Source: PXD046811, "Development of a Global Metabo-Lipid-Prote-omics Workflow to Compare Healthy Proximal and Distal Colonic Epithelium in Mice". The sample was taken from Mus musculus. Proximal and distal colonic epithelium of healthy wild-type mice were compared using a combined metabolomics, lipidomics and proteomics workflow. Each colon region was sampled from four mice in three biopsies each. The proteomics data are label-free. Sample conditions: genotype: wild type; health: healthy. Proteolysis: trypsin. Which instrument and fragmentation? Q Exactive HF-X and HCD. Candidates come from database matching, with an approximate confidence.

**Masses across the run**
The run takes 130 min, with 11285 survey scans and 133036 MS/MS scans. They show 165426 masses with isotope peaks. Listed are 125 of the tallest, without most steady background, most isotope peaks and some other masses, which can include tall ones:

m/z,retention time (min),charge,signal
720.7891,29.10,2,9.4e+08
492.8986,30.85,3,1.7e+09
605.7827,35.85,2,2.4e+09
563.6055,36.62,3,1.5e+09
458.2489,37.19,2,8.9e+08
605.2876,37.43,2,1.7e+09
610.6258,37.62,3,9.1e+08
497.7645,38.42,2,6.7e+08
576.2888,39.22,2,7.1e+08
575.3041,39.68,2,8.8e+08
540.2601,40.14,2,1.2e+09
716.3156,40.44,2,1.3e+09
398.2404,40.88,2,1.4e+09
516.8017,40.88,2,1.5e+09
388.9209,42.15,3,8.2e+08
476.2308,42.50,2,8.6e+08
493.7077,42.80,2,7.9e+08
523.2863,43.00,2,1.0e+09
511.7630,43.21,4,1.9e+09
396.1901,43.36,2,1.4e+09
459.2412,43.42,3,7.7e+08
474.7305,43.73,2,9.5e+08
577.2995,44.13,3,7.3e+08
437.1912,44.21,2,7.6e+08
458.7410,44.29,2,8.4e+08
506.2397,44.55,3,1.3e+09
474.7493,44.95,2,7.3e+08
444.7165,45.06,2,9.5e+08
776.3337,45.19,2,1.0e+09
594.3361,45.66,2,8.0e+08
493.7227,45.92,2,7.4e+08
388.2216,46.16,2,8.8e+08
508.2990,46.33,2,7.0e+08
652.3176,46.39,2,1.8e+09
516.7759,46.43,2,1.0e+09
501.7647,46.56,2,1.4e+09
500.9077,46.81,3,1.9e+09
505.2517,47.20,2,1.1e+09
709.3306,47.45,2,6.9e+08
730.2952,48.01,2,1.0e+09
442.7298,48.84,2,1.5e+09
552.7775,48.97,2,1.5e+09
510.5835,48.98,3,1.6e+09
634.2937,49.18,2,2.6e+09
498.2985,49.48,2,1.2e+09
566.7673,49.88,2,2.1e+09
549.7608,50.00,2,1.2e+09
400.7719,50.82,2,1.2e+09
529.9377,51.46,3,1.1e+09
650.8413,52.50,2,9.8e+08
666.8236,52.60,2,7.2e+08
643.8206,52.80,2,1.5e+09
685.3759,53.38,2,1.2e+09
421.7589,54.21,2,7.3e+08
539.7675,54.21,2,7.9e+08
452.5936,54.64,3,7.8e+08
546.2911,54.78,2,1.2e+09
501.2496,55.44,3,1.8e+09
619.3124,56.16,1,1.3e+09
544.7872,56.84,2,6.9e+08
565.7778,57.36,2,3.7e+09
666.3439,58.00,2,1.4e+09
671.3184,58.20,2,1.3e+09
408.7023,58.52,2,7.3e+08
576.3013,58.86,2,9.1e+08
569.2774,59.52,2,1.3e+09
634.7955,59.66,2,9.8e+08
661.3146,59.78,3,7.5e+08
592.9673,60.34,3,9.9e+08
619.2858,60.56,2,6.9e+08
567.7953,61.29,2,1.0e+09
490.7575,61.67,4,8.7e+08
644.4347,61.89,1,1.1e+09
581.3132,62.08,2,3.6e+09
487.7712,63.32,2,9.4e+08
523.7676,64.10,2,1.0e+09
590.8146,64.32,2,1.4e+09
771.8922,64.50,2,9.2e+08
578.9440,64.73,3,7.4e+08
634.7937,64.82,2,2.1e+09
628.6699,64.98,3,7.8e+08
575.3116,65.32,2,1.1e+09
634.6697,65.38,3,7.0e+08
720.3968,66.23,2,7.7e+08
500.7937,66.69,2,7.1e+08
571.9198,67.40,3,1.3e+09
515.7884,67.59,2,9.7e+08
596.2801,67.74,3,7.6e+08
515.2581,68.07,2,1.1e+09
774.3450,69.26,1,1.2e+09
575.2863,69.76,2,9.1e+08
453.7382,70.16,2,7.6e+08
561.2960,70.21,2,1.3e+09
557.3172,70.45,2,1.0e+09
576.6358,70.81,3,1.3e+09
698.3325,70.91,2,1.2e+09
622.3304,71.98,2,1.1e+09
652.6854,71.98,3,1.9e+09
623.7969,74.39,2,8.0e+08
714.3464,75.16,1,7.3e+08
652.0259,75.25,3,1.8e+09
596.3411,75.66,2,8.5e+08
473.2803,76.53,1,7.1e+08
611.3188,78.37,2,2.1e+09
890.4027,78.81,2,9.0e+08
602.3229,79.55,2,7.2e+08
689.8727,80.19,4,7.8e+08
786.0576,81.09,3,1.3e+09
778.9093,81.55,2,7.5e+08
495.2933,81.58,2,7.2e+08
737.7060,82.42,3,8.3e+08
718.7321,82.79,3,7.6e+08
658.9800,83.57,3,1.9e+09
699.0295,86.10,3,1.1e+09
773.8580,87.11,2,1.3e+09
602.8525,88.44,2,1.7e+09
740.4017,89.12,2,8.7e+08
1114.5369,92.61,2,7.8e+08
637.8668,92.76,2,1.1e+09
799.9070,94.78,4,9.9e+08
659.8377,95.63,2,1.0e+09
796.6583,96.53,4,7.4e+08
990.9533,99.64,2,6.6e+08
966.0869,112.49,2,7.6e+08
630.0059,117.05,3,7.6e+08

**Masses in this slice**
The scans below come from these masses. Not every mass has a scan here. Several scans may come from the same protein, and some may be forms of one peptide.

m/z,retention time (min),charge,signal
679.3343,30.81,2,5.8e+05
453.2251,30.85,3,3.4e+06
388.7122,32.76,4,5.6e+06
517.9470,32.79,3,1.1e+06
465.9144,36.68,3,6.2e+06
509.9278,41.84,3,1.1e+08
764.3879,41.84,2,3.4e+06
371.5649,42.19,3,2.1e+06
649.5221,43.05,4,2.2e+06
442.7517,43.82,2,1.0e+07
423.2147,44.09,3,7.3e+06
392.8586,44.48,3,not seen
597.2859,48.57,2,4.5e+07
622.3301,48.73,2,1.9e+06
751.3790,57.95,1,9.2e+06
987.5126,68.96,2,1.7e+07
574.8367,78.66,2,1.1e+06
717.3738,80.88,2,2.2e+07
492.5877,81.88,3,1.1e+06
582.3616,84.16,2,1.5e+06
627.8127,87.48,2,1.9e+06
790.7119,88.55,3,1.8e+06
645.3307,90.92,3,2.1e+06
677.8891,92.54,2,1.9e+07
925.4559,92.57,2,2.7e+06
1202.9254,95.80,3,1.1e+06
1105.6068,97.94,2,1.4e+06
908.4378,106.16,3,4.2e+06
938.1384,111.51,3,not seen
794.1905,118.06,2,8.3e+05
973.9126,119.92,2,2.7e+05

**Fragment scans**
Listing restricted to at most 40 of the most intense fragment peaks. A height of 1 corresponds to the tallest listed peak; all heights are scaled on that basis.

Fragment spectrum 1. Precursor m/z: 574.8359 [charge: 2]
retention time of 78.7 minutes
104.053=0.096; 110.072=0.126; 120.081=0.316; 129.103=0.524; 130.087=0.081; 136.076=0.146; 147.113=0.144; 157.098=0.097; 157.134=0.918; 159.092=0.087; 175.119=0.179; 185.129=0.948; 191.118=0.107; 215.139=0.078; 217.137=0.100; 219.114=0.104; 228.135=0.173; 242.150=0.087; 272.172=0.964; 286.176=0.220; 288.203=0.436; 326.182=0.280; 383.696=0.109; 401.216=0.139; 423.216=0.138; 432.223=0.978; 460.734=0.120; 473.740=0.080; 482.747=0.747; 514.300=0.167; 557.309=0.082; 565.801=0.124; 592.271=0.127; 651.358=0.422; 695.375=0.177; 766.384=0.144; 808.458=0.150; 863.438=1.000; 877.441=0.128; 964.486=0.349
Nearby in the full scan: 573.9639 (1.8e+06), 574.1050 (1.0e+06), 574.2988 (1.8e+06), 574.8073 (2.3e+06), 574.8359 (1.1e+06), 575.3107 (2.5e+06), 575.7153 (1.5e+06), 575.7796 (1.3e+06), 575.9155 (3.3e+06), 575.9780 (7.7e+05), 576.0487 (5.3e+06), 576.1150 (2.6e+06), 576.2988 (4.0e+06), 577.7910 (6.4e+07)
Likeliest peptide: VGALLVQSFSK (fairly confident)
From: Rho guanine nucleotide exchange factor 17 (Arhgef17, Q80U35)
Peak annotations: imm(F) (120.081) | a2 (129.103) | y1-NH3 (130.087) | y1 (147.113) | b2 (157.098) | b3 (228.135) | y6 (695.375) | y7 (808.458)

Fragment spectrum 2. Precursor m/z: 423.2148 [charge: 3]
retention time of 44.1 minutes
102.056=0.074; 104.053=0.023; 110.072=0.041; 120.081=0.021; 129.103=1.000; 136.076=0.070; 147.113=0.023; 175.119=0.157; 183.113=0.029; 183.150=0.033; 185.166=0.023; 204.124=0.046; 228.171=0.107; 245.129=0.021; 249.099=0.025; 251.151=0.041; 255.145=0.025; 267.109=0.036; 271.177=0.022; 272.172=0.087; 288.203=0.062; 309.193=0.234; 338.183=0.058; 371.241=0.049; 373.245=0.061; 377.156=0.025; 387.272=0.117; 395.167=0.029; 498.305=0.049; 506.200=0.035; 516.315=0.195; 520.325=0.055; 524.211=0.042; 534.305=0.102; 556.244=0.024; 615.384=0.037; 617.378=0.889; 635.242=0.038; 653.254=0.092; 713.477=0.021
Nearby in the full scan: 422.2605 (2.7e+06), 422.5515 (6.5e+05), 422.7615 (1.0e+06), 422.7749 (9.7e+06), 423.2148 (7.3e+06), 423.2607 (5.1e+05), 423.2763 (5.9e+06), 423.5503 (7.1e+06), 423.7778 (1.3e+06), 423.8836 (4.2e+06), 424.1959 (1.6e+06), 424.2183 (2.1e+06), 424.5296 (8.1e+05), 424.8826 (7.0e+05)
Likeliest peptide: EHQEEVEVLR (confident)
From: Keratin, type I cytoskeletal 20 (Krt20, Q9D312) (or a close relative)
Peak annotations: a1 (102.056) | imm(H) (110.072) | y1 (175.119) | b2-H2O (249.099) | b2 (267.109) | y2-NH3 (271.177) | y2 (288.203) | b3-H2O (377.156) | y3 (387.272) | b3 (395.167) | y4-H2O (498.305) | b4-H2O (506.200) | y4 (516.315) | b4 (524.211) | y5 (615.384) | b5-H2O (635.242) | b5 (653.254)

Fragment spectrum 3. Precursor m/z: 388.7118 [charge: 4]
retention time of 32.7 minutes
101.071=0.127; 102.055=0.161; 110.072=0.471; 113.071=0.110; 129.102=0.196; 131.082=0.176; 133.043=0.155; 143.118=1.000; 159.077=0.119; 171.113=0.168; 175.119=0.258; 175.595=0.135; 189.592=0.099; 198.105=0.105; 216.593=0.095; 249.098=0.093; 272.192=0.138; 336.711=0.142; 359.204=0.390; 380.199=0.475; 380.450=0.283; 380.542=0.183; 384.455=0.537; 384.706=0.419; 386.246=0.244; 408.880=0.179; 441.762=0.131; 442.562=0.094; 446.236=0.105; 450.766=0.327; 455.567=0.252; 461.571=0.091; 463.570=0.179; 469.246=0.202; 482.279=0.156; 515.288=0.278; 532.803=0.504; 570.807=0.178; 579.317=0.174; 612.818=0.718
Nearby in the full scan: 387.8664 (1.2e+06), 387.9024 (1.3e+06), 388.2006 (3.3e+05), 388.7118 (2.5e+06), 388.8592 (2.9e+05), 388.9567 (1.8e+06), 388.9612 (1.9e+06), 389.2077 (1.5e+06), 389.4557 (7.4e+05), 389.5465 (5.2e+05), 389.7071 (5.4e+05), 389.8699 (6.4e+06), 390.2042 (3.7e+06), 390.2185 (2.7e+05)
Likeliest peptide: KEHQEEVEVLRR (confident)
From: Keratin, type I cytoskeletal 20 (Krt20, Q9D312) (or a close relative)
Peak annotations: imm(Q) (101.071) | imm(E) (102.055) | imm(H) (110.072) | y1 (175.119) | b3-NH3^2 (189.592) | b3^2 (198.105) | y4^2 (272.192) | y5^2 (336.711) | precursor-NH3^4 (384.455) | precursor-NH3^4 isotope (384.706) | y6^2 (386.246) | y7-H2O^2 (441.762) | y7^2 (450.766) | y8^2 (515.288) | y9-NH3^2 (570.807) | y9^2 (579.317)

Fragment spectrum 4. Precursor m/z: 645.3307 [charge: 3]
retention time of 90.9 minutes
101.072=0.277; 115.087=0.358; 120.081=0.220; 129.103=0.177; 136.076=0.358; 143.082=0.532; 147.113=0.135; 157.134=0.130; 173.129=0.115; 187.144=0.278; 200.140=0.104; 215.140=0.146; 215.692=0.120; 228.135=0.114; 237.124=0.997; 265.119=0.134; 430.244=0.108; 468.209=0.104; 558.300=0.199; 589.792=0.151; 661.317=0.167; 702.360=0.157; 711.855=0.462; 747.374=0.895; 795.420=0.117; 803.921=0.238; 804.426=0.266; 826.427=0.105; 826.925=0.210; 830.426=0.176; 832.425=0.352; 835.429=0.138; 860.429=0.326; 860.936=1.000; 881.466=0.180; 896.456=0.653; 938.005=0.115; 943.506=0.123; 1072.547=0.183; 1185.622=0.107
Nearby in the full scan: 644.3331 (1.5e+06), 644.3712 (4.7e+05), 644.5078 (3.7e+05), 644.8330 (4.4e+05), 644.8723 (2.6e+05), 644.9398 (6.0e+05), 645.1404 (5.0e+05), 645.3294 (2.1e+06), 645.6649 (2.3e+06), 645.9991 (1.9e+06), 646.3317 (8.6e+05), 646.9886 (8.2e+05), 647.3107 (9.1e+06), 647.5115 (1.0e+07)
Likeliest peptide: TYQNLEIELQSHLSMK (fairly confident); AAAGGLAMLTSMRPALC(+57.02)SR (doubtful)
From: Keratin, type I cytoskeletal 20 (Krt20, Q9D312) (or a close relative)
Peak annotations for the first candidate: imm(Q) (101.072) | y1-H2O (129.103) | imm(Y) (136.076) | y1 (147.113) | a2 (237.124) | b2 (265.119) | y6 (702.360) | y14-H2O^2 (826.427) | y14-NH3^2 (826.925) | y7 (830.426) | y14^2 (835.429) | y8 (943.506) | y9 (1072.547) | y10 (1185.622)

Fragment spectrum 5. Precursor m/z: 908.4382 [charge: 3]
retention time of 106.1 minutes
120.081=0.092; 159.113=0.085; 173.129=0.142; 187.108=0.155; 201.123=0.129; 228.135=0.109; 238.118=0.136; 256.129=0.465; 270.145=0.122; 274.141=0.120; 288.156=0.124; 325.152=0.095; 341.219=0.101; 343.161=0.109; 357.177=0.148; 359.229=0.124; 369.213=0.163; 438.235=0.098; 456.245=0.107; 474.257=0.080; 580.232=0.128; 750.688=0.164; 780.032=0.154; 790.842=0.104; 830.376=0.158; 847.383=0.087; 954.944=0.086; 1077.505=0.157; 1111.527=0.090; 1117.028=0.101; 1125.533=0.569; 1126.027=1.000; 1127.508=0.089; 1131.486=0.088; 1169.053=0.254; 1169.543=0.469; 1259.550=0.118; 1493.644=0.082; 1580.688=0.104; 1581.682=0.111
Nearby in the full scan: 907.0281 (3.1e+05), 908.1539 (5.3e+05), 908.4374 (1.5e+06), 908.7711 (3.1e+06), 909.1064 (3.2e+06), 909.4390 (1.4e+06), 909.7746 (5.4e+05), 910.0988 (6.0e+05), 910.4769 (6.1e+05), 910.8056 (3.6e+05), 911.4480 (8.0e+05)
Likeliest peptide: VSSISPGSTTLLSSFGAWDHIC(+57.02)NMR (fairly confident)
From: Ubiquinone biosynthesis monooxygenase COQ6, mitochondrial (Coq6, Q8R1S0)
Peak annotations: imm(F) (120.081) | a2 (159.113) | int(SI-CO) (173.129) | b2 (187.108) | int(SI) (201.123) | b3-H2O (256.129) | int(SSI-H2O) (270.145) | b3 (274.141) | int(SSI) (288.156) | int(PGST) (343.161) | b4-H2O (369.213) | b5-H2O (456.245) | b5 (474.257) | y4 (580.232) | y13^2 (790.842) | y6 (830.376) | y14^2 (847.383) | y20-NH3^2 (1117.028) | y20^2 (1125.533) | y20^2 isotope (1126.027) | y8 (1131.486) | y21^2 (1169.053) | y10 (1259.550) | y12 (1493.644) | y13 (1580.688) | y13 isotope (1581.682)

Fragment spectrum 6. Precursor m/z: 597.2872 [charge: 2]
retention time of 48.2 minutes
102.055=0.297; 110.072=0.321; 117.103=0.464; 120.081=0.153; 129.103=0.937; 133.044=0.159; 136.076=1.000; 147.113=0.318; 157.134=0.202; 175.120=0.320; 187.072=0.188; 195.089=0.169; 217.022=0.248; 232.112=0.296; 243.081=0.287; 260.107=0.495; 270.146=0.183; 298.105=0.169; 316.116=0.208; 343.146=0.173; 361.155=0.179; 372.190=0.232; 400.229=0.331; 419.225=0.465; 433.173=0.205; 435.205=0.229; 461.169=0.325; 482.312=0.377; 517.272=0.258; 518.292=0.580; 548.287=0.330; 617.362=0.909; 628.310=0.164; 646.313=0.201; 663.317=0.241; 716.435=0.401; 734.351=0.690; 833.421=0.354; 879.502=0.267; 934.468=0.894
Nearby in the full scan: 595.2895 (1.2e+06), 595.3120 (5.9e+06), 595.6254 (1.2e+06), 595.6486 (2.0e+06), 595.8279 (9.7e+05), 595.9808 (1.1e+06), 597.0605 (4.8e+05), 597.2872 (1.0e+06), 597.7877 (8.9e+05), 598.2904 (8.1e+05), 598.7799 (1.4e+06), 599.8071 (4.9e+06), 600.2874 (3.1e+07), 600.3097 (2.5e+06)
Likeliest peptide: VC(+57.02)TVADLC(+57.02)QK (confident)
From: Stabilin-1 (Stab1, Q8R4Y4)
Peak annotations: y1-H2O (129.103) | imm(C(cam)) (133.044) | y1 (147.113) | a2 (232.112) | b2 (260.107) | b3-H2O (343.146) | b3 (361.155) | y3 (435.205) | y4 (548.287) | y5 (663.317) | y6 (734.351) | y7 (833.421) | y8 (934.468)

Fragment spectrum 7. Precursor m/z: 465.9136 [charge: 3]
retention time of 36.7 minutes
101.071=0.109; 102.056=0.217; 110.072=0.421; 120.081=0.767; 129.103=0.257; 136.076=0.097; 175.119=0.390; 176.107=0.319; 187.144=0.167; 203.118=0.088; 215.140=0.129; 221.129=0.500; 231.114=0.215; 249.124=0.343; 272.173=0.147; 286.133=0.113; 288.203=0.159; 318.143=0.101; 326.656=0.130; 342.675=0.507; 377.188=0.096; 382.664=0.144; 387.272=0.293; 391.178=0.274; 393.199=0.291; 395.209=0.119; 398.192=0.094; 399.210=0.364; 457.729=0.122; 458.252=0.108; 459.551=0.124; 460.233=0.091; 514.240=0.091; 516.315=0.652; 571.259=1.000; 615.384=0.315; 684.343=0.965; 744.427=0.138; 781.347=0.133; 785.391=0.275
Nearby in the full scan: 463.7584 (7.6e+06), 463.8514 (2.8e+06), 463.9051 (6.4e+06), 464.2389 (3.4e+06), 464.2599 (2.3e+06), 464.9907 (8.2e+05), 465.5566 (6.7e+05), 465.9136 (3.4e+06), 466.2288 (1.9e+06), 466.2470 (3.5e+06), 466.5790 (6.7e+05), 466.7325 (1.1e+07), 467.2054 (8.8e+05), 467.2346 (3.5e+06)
Relative to scan 2, this peptide measures about 128.10 Da heavier. Recurring here: that scan's y1, y2, y3, y4 and y5. Moved by the same mass: scan 2's b5 to 781.347 (b6 here).
Likeliest peptide: KEHQEEVEVLR (confident)
From: Keratin, type I cytoskeletal 20 (Krt20, Q9D312) (or a close relative)
Peak annotations: imm(Q) (101.071) | imm(E) (102.056) | imm(H) (110.072) | y1 (175.119) | y2 (288.203) | b5-NH3^2 (318.143) | b5^2 (326.656) | b6-NH3^2 (382.664) | y3 (387.272) | b6^2 (391.178) | precursor-NH3^3 (460.233) | y4 (516.315) | y5 (615.384) | y6 (744.427) | b6 (781.347)
Probable second peptide in the scan: FTIGDHSR (2+, m/z 466.73): b2 (249.124) | y3 (399.210) | y4 (514.240) | y5 (571.259) | y6 (684.343) | y7 (785.391)

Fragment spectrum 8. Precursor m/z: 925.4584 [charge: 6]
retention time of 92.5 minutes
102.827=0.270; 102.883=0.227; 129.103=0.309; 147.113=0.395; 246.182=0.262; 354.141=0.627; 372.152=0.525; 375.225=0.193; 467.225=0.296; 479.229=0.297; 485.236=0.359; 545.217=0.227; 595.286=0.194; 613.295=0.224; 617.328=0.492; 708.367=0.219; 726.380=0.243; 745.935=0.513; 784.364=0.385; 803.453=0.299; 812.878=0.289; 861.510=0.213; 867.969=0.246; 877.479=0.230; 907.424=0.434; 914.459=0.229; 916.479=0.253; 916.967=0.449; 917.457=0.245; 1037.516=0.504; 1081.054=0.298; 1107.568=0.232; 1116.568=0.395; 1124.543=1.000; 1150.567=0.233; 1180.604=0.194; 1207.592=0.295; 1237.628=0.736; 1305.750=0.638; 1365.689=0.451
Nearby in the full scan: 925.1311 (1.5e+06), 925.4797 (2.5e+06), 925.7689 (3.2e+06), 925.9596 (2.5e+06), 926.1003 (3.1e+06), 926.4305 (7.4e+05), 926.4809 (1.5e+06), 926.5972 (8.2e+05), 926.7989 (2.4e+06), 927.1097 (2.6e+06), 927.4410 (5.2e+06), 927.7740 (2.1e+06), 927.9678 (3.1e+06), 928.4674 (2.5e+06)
Likeliest peptide: none found
Seems to contain ions of: ENQLQLSC(+57.02)FINQEVK (2+, m/z 925.45): y1 (147.113) | y2 (246.182) | b3 (372.152) | y3 (375.225) | b4 (485.236) | b5 (613.295) | y5 (617.328) | b6 (726.380) | y7 (877.479) | y8 (1037.516) | y9 (1124.543) | y10 (1237.628) | y11 (1365.689)

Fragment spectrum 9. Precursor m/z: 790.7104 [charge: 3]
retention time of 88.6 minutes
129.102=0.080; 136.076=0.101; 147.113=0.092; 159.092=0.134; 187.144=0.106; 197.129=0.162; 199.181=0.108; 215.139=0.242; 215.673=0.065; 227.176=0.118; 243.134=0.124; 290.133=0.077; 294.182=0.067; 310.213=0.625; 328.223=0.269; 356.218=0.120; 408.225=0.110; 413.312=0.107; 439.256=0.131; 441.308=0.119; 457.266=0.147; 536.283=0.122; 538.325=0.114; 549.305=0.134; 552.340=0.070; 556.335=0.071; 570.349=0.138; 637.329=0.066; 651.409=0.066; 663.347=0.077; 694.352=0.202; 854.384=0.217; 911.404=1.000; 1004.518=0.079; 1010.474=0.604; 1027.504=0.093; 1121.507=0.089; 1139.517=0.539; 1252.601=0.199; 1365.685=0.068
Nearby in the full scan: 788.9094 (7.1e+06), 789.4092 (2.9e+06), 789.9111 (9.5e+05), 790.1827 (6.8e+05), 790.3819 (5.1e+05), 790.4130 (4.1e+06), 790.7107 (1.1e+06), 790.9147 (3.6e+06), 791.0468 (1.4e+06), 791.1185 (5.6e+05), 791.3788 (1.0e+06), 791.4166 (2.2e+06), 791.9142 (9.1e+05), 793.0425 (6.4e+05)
Likeliest peptide: WMEFDRTETAVNNLNPAFSK (tentative)
From: Copine-2 (Cpne2, P59108), if the peptide is right
Peak annotations: y1-H2O (129.102) | y1 (147.113) | imm(W) (159.092) | a2 (290.133) | y5 (549.305) | y6 (663.347) | y13-NH3^2 (694.352) | y9 (1004.518)
Probable second peptide in the scan: LTLLEVGC(+57.02)GTGANFK (2+, m/z 790.41): b2 (215.139) | y2 (294.182) | b3 (328.223) | y3 (408.225) | b4 (441.308) | y5 (536.283) | b5 (570.349) | y6 (637.329) | y8 (854.384) | y9 (911.404) | y10 (1010.474) | y11 (1139.517) | y12 (1252.601) | y13 (1365.685)

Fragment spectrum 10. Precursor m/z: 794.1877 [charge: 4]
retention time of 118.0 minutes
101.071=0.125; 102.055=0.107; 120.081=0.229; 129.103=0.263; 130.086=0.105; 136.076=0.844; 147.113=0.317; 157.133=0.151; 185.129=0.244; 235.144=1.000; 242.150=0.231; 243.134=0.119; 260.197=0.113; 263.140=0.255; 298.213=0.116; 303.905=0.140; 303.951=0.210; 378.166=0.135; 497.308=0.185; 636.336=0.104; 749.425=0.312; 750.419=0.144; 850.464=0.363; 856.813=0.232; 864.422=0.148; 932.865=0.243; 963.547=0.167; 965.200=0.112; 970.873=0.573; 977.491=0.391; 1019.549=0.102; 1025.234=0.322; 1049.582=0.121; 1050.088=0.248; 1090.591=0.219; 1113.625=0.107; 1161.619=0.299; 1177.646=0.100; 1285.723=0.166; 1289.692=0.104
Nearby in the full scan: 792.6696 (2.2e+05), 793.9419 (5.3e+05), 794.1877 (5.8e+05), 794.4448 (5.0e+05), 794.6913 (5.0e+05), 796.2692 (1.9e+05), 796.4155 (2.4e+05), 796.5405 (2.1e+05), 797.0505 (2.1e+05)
Likeliest peptide: VYDN(+0.98)LTLQKTDLEIQIEELNKDLALLK (tentative); VYDNLTLQKTDLEIQIEELNKDLALLK picked at isotope +1 (doubtful); VYDNLTLQ(+0.98)KTDLEIQIEELNKDLALLK (doubtful)
From: Keratin, type I cytoskeletal 20 (Krt20, Q9D312) (or a close relative)
Peak annotations for the first candidate: imm(Q) (101.071) | imm(E) (102.055) | y1-H2O (129.103) | y1-NH3 (130.086) | imm(Y) (136.076) | y1 (147.113) | a2 (235.144) | y2 (260.197) | b2 (263.140) | int(LAL) (298.213) | b3 (378.166) | y22^3 (856.813) | y24^3 (932.865) | y18^2 (1049.582) | y18^2 isotope (1050.088) | y19^2 (1113.625) | y20^2 (1177.646) | y11 (1285.723)

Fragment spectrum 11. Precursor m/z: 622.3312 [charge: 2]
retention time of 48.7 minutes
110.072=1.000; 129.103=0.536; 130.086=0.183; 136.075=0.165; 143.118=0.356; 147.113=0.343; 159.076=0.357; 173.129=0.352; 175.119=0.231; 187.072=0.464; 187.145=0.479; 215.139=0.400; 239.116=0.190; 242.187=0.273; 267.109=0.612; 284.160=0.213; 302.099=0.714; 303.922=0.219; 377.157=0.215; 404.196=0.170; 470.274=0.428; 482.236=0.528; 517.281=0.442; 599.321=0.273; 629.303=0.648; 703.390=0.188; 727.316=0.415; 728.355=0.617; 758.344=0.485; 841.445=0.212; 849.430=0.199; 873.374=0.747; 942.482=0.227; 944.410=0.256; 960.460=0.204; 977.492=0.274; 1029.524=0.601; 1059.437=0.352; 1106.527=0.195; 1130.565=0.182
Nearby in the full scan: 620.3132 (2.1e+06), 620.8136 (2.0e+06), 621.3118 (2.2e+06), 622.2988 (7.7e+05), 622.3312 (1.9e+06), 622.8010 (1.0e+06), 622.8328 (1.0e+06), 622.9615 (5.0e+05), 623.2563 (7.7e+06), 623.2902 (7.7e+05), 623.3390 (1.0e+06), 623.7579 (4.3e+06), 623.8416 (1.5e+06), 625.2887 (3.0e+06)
Likeliest peptide: ITSTLEEPTPR (confident)
From: Dopamine beta-hydroxylase (Dbh, Q64237)
Peak annotations: y1 (175.119) | a2 (187.145) | b2 (215.139) | b3-H2O (284.160) | y4 (470.274) | y5 (599.321) | y6 (728.355) | y7 (841.445) | y8 (942.482) | y9 (1029.524) | y10 (1130.565)
Probable second peptide in the scan: ADDADEFGYSR (2+, m/z 623.26): b2 (187.072) | b3 (302.099) | y4 (482.236) | y5 (629.303) | y6 (758.344) | y7 (873.374) | y8 (944.410) | y9 (1059.437)

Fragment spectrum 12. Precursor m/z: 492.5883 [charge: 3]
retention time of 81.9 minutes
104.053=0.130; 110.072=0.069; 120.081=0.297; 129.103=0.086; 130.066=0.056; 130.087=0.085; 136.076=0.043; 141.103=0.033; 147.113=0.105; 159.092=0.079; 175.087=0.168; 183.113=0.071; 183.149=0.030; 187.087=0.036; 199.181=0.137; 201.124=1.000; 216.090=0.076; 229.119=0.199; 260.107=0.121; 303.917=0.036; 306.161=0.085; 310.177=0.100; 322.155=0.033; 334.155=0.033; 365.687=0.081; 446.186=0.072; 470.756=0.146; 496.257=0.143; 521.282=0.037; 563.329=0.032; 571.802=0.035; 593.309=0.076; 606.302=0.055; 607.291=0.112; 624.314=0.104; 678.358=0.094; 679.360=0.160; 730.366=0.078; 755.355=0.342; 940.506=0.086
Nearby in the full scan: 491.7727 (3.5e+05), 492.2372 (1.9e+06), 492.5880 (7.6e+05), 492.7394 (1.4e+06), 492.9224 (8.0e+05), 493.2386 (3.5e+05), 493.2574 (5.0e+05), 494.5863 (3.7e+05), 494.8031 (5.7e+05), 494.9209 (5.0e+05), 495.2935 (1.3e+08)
Likeliest peptide: FWTTPLHSISMR (confident)
From: Stabilin-1 (Stab1, Q8R4Y4)
Peak annotations: imm(M) (104.053) | imm(H) (110.072) | imm(F) (120.081) | imm(W) (159.092) | y2 (306.161) | b2 (334.155) | y6^2 (365.687) | y8^2 (470.756) | y9^2 (521.282) | y10^2 (571.802) | y5 (593.309) | y6 (730.366) | y8 (940.506)

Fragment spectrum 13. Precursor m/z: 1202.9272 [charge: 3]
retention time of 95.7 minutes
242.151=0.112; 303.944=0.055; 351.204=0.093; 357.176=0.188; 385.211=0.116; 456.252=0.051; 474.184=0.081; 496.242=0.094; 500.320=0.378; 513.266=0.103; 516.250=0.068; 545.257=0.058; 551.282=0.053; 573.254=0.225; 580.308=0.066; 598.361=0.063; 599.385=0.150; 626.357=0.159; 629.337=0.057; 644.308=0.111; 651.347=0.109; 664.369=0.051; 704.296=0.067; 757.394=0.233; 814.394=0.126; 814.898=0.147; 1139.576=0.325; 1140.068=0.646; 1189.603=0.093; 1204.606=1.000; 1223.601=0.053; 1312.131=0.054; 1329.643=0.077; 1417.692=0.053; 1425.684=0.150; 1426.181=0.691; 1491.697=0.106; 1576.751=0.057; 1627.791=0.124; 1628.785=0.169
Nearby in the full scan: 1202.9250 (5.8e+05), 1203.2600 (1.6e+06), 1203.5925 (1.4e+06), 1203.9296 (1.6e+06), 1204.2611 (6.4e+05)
Likeliest peptide: IQDVGLMPMGGMVPGPVSAAAPASEAAEEEDVPKQK (fairly confident)
From: Large ribosomal subunit protein bL12m (Mrpl12, Q9DB15)
Peak annotations: b2 (242.151) | int(VPGP) (351.204) | b3 (357.176) | int(DVGL) (385.211) | b4 (456.252) | int(PMGGM) (474.184) | b5-NH3 (496.242) | y4 (500.320) | b5 (513.266) | y9^2 (551.282) | int(PMGGMV) (573.254) | a6 (598.361) | y5 (599.385) | b6 (626.357) | b7 (757.394) | y15^2 (814.394) | y15^2 isotope (814.898) | y23^2 (1139.576) | y23^2 isotope (1140.068) | b13 (1329.643) | y29^2 (1425.684) | y15 (1627.791) | y15 isotope (1628.785)

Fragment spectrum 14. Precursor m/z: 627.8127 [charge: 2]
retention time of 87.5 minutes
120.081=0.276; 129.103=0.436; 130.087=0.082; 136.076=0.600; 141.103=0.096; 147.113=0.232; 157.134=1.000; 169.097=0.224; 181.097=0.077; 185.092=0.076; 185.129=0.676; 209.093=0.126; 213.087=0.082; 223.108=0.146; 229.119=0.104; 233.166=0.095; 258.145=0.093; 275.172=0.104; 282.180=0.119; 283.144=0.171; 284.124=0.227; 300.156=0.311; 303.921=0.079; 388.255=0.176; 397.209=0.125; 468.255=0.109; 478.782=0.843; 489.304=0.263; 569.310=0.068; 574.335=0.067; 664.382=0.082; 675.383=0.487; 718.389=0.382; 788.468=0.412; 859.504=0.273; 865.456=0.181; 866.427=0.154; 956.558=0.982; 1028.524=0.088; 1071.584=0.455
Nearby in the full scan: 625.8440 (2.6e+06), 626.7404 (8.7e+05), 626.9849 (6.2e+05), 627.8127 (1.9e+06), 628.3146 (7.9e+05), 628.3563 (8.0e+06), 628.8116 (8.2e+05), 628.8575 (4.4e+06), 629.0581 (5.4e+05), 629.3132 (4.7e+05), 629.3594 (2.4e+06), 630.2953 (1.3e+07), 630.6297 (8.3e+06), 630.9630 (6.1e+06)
Likeliest peptide: EPYFGSWGALK (confident)
From: Inhibitor of carbonic anhydrase (Inhca, Q9DBD0)
Peak annotations: imm(F) (120.081) | y1-H2O (129.103) | y1-NH3 (130.087) | imm(Y) (136.076) | y1 (147.113) | b2-H2O (209.093) | y4 (388.255) | y5 (574.335) | y7 (718.389) | y8 (865.456) | y9 (1028.524)
Probable second peptide in the scan: ALDPALWTIQK (2+, m/z 628.36): b2 (185.129) | y2 (275.172) | b3 (300.156) | b4 (397.209) | y4 (489.304) | y5 (675.383) | y6 (788.468) | y7 (859.504) | y8 (956.558) | y9 (1071.584)

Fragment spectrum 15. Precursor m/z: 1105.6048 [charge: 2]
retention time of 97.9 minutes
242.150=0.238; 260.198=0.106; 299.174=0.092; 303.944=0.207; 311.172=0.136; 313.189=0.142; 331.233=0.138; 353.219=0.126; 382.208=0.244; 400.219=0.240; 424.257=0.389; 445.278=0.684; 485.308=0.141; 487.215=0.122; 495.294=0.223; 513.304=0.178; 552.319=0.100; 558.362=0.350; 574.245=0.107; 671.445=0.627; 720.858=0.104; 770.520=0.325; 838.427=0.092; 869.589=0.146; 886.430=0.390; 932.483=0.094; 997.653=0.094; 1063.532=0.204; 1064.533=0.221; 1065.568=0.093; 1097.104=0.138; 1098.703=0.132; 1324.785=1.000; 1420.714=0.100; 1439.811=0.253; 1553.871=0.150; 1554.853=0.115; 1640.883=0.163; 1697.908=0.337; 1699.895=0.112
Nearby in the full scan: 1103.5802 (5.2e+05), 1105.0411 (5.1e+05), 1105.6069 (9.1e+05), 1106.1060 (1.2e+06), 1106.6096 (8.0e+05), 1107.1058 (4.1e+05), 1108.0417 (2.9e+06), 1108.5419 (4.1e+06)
Likeliest peptide: LGAASLGSNDPETQVVLINAIK (confident)
From: Talin-2 (Tln2, Q71LX4)
Peak annotations: b3 (242.150) | y2 (260.198) | int(INA) (299.174) | b4 (313.189) | y3 (331.233) | b5-H2O (382.208) | b5 (400.219) | y4 (445.278) | a6 (485.308) | b6-H2O (495.294) | b6 (513.304) | b7-H2O (552.319) | y5 (558.362) | y6 (671.445) | y7 (770.520) | y8 (869.589) | b10 (886.430) | y9 (997.653) | precursor-NH3^2 (1097.104) | y10 (1098.703) | y12 (1324.785) | y13 (1439.811) | y14 (1553.871) | y15 (1640.883) | y16 (1697.908)

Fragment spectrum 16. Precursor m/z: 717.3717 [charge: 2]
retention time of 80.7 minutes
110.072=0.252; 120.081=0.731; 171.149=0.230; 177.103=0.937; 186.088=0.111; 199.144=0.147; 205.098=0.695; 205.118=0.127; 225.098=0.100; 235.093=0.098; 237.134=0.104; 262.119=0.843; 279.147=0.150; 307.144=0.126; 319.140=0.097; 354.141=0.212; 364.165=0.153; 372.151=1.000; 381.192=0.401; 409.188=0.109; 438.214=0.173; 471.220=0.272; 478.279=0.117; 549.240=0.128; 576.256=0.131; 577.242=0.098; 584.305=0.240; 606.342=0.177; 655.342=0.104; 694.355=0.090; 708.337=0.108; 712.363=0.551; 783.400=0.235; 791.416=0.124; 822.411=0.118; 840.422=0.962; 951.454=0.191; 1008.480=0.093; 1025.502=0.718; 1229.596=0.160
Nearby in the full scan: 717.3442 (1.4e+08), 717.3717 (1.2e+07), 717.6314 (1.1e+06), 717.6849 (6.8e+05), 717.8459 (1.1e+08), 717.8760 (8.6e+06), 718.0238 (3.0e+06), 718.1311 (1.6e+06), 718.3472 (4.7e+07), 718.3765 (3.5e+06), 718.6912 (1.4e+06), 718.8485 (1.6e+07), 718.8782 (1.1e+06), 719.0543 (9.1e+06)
Likeliest peptide: VVSSEVKEIEESV (tentative)
From: Keratin, type I cytoskeletal 20 (Krt20, Q9D312) (or a close relative), if the peptide is right
Peak annotations: a2 (171.149) | b2 (199.144) | y2 (205.118)
Probable second peptide in the scan: GFGFGQGAGALVHSE (2+, m/z 717.34): b2 (205.098) | y2 (235.093) | b3 (262.119) | y3 (372.151) | b4 (409.188) | y4 (471.220) | y5 (584.305) | y6 (655.342) | y7 (712.363) | y8 (783.400) | y9 (840.422) | y11 (1025.502) | y13 (1229.596)

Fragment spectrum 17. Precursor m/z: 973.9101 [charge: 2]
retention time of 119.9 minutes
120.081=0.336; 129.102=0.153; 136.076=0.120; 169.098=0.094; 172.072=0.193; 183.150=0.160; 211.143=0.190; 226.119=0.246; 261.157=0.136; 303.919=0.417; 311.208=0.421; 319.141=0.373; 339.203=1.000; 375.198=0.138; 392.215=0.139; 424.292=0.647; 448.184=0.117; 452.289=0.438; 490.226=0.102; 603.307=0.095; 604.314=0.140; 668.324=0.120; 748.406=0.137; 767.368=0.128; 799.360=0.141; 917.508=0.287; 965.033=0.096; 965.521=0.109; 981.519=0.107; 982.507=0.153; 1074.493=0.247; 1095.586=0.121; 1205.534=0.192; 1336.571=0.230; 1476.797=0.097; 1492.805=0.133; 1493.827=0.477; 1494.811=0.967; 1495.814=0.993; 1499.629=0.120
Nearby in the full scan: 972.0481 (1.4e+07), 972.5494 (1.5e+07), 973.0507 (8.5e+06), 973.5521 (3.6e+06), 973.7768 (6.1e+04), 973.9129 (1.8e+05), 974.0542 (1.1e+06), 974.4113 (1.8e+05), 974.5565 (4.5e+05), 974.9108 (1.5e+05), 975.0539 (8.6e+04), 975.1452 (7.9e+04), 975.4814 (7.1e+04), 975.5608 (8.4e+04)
Likeliest peptide: NGFEYMMFQMFESSAK (confident)
From: Inhibitor of carbonic anhydrase (Inhca, Q9DBD0)
Peak annotations: imm(F) (120.081) | y1-H2O (129.102) | imm(Y) (136.076) | b2 (172.072) | b3 (319.141) | y4 (392.215) | b4 (448.184) | y6 (668.324) | y7 (799.360) | y9 (1074.493) | y10 (1205.534) | y11 (1336.571) | y12 (1499.629)

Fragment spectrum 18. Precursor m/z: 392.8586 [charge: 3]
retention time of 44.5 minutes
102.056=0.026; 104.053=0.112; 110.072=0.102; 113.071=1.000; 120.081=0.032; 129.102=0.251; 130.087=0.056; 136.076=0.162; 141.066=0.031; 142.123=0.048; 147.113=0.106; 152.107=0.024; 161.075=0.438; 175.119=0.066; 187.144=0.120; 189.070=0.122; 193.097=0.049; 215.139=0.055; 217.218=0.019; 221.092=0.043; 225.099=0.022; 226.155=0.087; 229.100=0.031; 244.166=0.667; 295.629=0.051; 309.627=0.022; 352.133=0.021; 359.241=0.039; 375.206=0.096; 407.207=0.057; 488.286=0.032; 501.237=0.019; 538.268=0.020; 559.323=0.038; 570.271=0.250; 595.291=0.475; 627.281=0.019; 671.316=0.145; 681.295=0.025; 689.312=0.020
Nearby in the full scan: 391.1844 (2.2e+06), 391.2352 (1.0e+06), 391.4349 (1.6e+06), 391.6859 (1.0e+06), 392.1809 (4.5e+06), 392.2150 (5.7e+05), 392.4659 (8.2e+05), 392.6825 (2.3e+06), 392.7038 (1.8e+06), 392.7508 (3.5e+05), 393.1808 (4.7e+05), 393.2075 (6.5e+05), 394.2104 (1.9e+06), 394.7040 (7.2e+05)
Likeliest peptide: C(+39.99)LHSHAEALR (doubtful); AATQNTQSMPK (doubtful)
From: Stabilin-1 (Stab1, Q8R4Y4), if the peptide is right
Peak annotations for the first candidate: imm(E) (102.056) | imm(H) (110.072) | y1 (175.119) | a2 (229.100) | b5^2 (309.627) | y3 (359.241) | y4 (488.286) | y5 (559.323)

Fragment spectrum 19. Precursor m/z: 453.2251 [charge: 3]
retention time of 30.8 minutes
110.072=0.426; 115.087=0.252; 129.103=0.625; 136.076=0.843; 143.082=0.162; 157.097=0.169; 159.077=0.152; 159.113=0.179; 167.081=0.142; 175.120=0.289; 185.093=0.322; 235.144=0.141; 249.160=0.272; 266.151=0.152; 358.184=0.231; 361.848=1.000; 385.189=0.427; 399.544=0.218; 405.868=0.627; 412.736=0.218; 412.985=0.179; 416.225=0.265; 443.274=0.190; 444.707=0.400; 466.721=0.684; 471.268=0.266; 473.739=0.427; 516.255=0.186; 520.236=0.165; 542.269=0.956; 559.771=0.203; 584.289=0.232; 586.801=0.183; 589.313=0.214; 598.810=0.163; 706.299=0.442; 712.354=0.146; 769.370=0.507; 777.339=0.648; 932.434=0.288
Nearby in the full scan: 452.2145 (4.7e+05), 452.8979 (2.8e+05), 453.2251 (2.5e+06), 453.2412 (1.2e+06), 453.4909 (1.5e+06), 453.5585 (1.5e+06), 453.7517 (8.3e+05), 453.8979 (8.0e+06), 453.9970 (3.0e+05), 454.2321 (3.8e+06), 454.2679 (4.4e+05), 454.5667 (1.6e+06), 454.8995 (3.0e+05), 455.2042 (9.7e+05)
Likeliest peptide: AAPSVYGGAGGHGTR (confident)
From: Keratin, type I cytoskeletal 20 (Krt20, Q9D312) (or a close relative)
Peak annotations: imm(H) (110.072) | a2 (115.087) | imm(Y) (136.076) | b2 (143.082) | y1 (175.120) | y9^2 (385.189) | y13^3 (405.868) | y10^2 (466.721) | y11^2 (516.255) | y12^2 (559.771) | y6 (584.289) | y8 (712.354) | y9 (769.370) | y10 (932.434)

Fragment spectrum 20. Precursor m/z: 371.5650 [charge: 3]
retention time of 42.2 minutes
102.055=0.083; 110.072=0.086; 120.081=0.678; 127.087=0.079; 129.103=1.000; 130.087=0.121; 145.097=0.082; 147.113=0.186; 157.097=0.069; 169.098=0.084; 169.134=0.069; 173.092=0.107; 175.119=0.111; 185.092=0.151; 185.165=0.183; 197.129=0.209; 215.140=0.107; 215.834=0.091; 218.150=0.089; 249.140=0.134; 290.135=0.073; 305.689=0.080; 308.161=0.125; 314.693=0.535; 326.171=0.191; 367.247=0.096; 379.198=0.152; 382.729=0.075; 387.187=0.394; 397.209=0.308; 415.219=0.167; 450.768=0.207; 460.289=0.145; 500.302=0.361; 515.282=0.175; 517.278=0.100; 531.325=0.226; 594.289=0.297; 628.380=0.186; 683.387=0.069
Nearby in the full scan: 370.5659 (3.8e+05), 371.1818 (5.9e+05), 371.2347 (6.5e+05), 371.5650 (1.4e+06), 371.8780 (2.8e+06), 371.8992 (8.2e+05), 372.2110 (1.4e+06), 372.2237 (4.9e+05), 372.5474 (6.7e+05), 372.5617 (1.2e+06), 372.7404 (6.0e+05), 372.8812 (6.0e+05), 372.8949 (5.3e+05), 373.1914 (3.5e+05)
Likeliest peptide: IVNRLEVAAK (confident)
From: Talin-2 (Tln2, Q71LX4)
Peak annotations: imm(E) (102.055) | y1-H2O (129.103) | y1-NH3 (130.087) | y3^2 (145.097) | y1 (147.113) | a2 (185.165) | y2 (218.150) | y8^2 (450.768) | y9^2 (500.302)

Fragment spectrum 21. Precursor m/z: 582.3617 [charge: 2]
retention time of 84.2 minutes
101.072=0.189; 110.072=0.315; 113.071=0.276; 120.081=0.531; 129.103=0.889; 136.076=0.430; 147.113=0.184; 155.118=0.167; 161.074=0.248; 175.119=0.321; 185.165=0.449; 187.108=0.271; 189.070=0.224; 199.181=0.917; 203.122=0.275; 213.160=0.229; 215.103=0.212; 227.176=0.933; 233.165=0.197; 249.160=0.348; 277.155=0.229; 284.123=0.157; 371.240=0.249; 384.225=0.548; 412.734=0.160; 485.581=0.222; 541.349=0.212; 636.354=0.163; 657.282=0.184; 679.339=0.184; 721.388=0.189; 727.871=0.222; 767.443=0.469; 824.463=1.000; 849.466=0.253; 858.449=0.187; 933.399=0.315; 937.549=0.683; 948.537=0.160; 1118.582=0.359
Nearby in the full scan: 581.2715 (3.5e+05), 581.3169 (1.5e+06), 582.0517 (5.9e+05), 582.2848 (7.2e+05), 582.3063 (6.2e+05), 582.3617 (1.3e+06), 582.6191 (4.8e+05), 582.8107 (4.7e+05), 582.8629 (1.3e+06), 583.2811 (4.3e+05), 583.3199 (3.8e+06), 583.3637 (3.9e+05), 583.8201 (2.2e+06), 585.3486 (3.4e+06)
Likeliest peptide: ILLGPEGIPVR (confident)
From: a variant or close relative of Stabilin-1 (Stab1, Q8R4Y4)
Peak annotations: y1 (175.119) | a2 (199.181) | b2 (227.176) | int(GPE) (284.123) | y3 (371.240) | y7^2 (384.225) | y8^2 (412.734) | y5 (541.349) | y7 (767.443) | y8 (824.463) | y9 (937.549)

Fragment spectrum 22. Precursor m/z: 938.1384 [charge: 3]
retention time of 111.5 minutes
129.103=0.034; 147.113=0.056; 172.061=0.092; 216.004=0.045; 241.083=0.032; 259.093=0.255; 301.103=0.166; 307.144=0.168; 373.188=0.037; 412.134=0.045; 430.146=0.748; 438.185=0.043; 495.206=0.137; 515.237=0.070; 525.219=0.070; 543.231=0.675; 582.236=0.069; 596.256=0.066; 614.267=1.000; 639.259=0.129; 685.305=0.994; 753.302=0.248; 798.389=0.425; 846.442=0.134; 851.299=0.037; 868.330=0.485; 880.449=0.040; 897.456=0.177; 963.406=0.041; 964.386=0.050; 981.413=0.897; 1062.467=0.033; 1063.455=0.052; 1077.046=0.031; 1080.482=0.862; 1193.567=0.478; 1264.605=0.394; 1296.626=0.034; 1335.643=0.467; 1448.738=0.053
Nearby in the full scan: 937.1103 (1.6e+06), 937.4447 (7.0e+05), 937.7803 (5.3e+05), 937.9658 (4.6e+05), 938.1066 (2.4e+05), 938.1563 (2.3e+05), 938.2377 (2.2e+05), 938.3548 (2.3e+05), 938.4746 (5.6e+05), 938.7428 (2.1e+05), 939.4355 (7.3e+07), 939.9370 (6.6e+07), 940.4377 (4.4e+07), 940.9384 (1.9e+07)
Likeliest peptide: SSPFQLFGSPHGEDLLFTDAAHGLLR (tentative); SQRATTHNQPATVSHPETRIHSTQK (doubtful)
From: Inhibitor of carbonic anhydrase (Inhca, Q9DBD0), if the peptide is right
Peak annotations for the first candidate: y20^2 (1077.046)

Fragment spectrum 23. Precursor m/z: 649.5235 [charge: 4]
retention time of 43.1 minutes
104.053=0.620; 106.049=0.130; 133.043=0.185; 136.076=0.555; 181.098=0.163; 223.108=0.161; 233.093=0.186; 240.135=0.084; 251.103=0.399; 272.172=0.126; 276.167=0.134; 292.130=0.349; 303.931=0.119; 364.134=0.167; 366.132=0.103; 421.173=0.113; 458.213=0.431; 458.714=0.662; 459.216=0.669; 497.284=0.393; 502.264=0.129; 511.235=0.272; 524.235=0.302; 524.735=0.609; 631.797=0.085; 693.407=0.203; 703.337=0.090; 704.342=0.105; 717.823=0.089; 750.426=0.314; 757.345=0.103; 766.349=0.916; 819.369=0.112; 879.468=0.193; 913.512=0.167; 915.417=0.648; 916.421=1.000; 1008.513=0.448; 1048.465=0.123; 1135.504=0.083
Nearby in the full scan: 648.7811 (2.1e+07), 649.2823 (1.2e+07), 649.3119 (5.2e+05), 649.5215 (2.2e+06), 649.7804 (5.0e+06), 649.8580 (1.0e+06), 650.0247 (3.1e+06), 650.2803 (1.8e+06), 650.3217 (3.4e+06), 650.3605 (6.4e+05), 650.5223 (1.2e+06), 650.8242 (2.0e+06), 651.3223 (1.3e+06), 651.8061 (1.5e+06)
Likeliest peptide: GGC(+57.02)SENAEC(+57.02)VPGDLGTHHC(+57.02)IC(+57.02)HK (tentative)
From: Stabilin-1 (Stab1, Q8R4Y4), if the peptide is right
Peak annotations: imm(C(cam)) (133.043) | y13^3 (511.235) | y10^2 (631.797) | y12^2 (717.823) | y13-H2O^2 (757.345) | y13^2 (766.349)

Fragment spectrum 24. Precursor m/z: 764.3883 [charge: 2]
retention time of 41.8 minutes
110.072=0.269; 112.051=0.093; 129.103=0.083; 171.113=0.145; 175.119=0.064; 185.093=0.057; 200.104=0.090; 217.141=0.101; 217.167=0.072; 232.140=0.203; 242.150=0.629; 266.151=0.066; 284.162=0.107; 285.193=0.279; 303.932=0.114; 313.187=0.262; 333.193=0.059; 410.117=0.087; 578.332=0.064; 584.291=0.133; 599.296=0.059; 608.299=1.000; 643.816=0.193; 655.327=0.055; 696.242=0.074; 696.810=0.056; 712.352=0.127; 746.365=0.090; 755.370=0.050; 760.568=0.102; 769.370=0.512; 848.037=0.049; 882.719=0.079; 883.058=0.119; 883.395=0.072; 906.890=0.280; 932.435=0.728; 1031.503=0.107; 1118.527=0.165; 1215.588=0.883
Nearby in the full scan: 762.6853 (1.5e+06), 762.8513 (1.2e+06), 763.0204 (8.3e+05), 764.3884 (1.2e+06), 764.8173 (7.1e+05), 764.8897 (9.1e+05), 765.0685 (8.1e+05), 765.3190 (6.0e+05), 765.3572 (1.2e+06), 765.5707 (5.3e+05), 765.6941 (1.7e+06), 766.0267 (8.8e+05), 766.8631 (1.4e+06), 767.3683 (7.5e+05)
Compared with scan 19, the neutral mass is about 170.11 Da heavier. Shared peaks include scan 19's y1, y6, y8, y9 and y10. Shifted by that mass: that scan's b2 to 313.187 (b4 here).
Likeliest peptide: LGAAPSVYGGAGGHGTR (confident)
From: Keratin, type I cytoskeletal 20 (Krt20, Q9D312) (or a close relative)
Peak annotations: imm(H) (110.072) | b2 (171.113) | y1 (175.119) | int(PS) (185.093) | int(GAA) (200.104) | b3 (242.150) | int(PSV-H2O) (266.151) | int(PSV) (284.162) | a4 (285.193) | b4 (313.187) | b7-H2O (578.332) | y6 (584.291) | y13-H2O^2 (599.296) | y13^2 (608.299) | y14^2 (643.816) | y7 (655.327) | y8 (712.352) | y9 (769.370) | y10 (932.435) | y11 (1031.503) | y12 (1118.527) | y13 (1215.588)

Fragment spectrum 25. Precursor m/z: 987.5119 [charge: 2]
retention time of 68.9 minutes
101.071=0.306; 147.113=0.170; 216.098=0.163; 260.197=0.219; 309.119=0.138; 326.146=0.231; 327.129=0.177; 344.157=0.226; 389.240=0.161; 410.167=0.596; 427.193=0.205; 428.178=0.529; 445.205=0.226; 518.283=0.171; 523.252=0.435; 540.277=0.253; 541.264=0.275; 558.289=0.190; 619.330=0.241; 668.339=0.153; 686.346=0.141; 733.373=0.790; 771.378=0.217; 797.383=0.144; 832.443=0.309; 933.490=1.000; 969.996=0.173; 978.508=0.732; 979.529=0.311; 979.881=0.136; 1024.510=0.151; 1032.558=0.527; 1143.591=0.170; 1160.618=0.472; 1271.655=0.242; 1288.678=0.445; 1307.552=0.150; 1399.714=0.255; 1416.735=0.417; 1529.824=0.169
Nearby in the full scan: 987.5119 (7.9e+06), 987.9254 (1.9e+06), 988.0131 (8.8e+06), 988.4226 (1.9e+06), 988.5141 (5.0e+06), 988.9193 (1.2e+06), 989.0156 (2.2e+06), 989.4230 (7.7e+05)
Likeliest peptide: QSQTLQQQVTVNTEELK (confident)
From: Keratin, type I cytoskeletal 20 (Krt20, Q9D312) (or a close relative)
Peak annotations: a1 (101.071) | y1 (147.113) | b2 (216.098) | y2 (260.197) | b3-H2O (326.146) | b3-NH3 (327.129) | b3 (344.157) | y3 (389.240) | b4-H2O (427.193) | b4-NH3 (428.178) | b4 (445.205) | y4 (518.283) | b5-H2O (540.277) | b5-NH3 (541.264) | b5 (558.289) | y5 (619.330) | b6-H2O (668.339) | b6 (686.346) | y6 (733.373) | b7-NH3 (797.383) | y7 (832.443) | y8 (933.490) | precursor-H2O^2 (978.508) | b9-NH3 (1024.510) | y9 (1032.558) | y10-NH3 (1143.591) | y10 (1160.618) | y11-NH3 (1271.655) | y11 (1288.678) | y12-NH3 (1399.714) | y12 (1416.735) | y13 (1529.824)

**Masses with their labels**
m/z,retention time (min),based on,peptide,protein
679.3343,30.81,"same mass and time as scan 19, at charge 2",AAPSVYGGAGGHGTR,Krt20 (or a close relative)
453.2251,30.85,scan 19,AAPSVYGGAGGHGTR,Krt20 (or a close relative)
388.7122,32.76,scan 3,KEHQEEVEVLRR,Krt20 (or a close relative)
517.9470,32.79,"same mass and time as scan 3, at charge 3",KEHQEEVEVLRR,Krt20 (or a close relative)
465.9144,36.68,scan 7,KEHQEEVEVLR,Krt20 (or a close relative)
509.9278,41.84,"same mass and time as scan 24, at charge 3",LGAAPSVYGGAGGHGTR,Krt20 (or a close relative)
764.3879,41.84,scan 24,LGAAPSVYGGAGGHGTR,Krt20 (or a close relative)
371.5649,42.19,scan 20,IVNRLEVAAK,Tln2
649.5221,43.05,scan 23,GGC(+57.02)SENAEC(+57.02)VPGDLGTHHC(+57.02)IC(+57.02)HK (uncertain),"Stab1, if the peptide is right"
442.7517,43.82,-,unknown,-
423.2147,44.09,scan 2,EHQEEVEVLR,Krt20 (or a close relative)
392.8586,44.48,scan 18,C(+39.99)LHSHAEALR (only a guess),"Stab1, if the peptide is right"
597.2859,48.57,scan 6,VC(+57.02)TVADLC(+57.02)QK,Stab1
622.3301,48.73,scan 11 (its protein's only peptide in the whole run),ITSTLEEPTPR,Dbh (rests on one peptide)
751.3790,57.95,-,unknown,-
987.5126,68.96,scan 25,QSQTLQQQVTVNTEELK,Krt20 (or a close relative)
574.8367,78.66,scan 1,VGALLVQSFSK,Arhgef17
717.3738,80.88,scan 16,VVSSEVKEIEESV (uncertain),"Krt20 (or a close relative), if the peptide is right"
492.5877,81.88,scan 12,FWTTPLHSISMR,Stab1
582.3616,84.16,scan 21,ILLGPEGIPVR,a variant or close relative of Stab1
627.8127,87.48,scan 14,EPYFGSWGALK,Inhca
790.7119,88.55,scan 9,WMEFDRTETAVNNLNPAFSK (uncertain),"Cpne2, if the peptide is right"
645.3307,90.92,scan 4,TYQNLEIELQSHLSMK,Krt20 (or a close relative)
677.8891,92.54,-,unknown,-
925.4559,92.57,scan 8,unknown,-
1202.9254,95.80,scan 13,IQDVGLMPMGGMVPGPVSAAAPASEAAEEEDVPKQK,Mrpl12
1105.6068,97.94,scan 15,LGAASLGSNDPETQVVLINAIK,Tln2
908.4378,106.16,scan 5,VSSISPGSTTLLSSFGAWDHIC(+57.02)NMR,Coq6
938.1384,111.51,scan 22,SSPFQLFGSPHGEDLLFTDAAHGLLR (uncertain),"Inhca, if the peptide is right"
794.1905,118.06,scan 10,VYDN(+0.98)LTLQKTDLEIQIEELNKDLALLK (modification uncertain),Krt20 (or a close relative)
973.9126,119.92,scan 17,NGFEYMMFQMFESSAK,Inhca

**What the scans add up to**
- Scans 2, 3, 4, 7, 10, 19, 24 and 25: 8 peptides of Keratin, type I cytoskeletal 20 (Krt20, Q9D312). These scans cover residues 36-52, 186-224, 271-287 and 299-314 of its 431 residues. Scan 16 may belong here too.
- Scans 6, 12 and 21: 3 peptides of Stabilin-1 (Stab1, Q8R4Y4) or of its close relatives. Scans 18 and 23 may belong here too.
- Scans 14 and 17: 2 peptides of Inhibitor of carbonic anhydrase (Inhca, Q9DBD0). These scans cover residues 202-212 and 633-648 of its 700 residues. Scan 22 may belong here too.
- Scans 15 and 20: 2 peptides of Talin-2 (Tln2, Q71LX4). These scans cover residues 917-926 and 1976-1997 of its 2375 residues.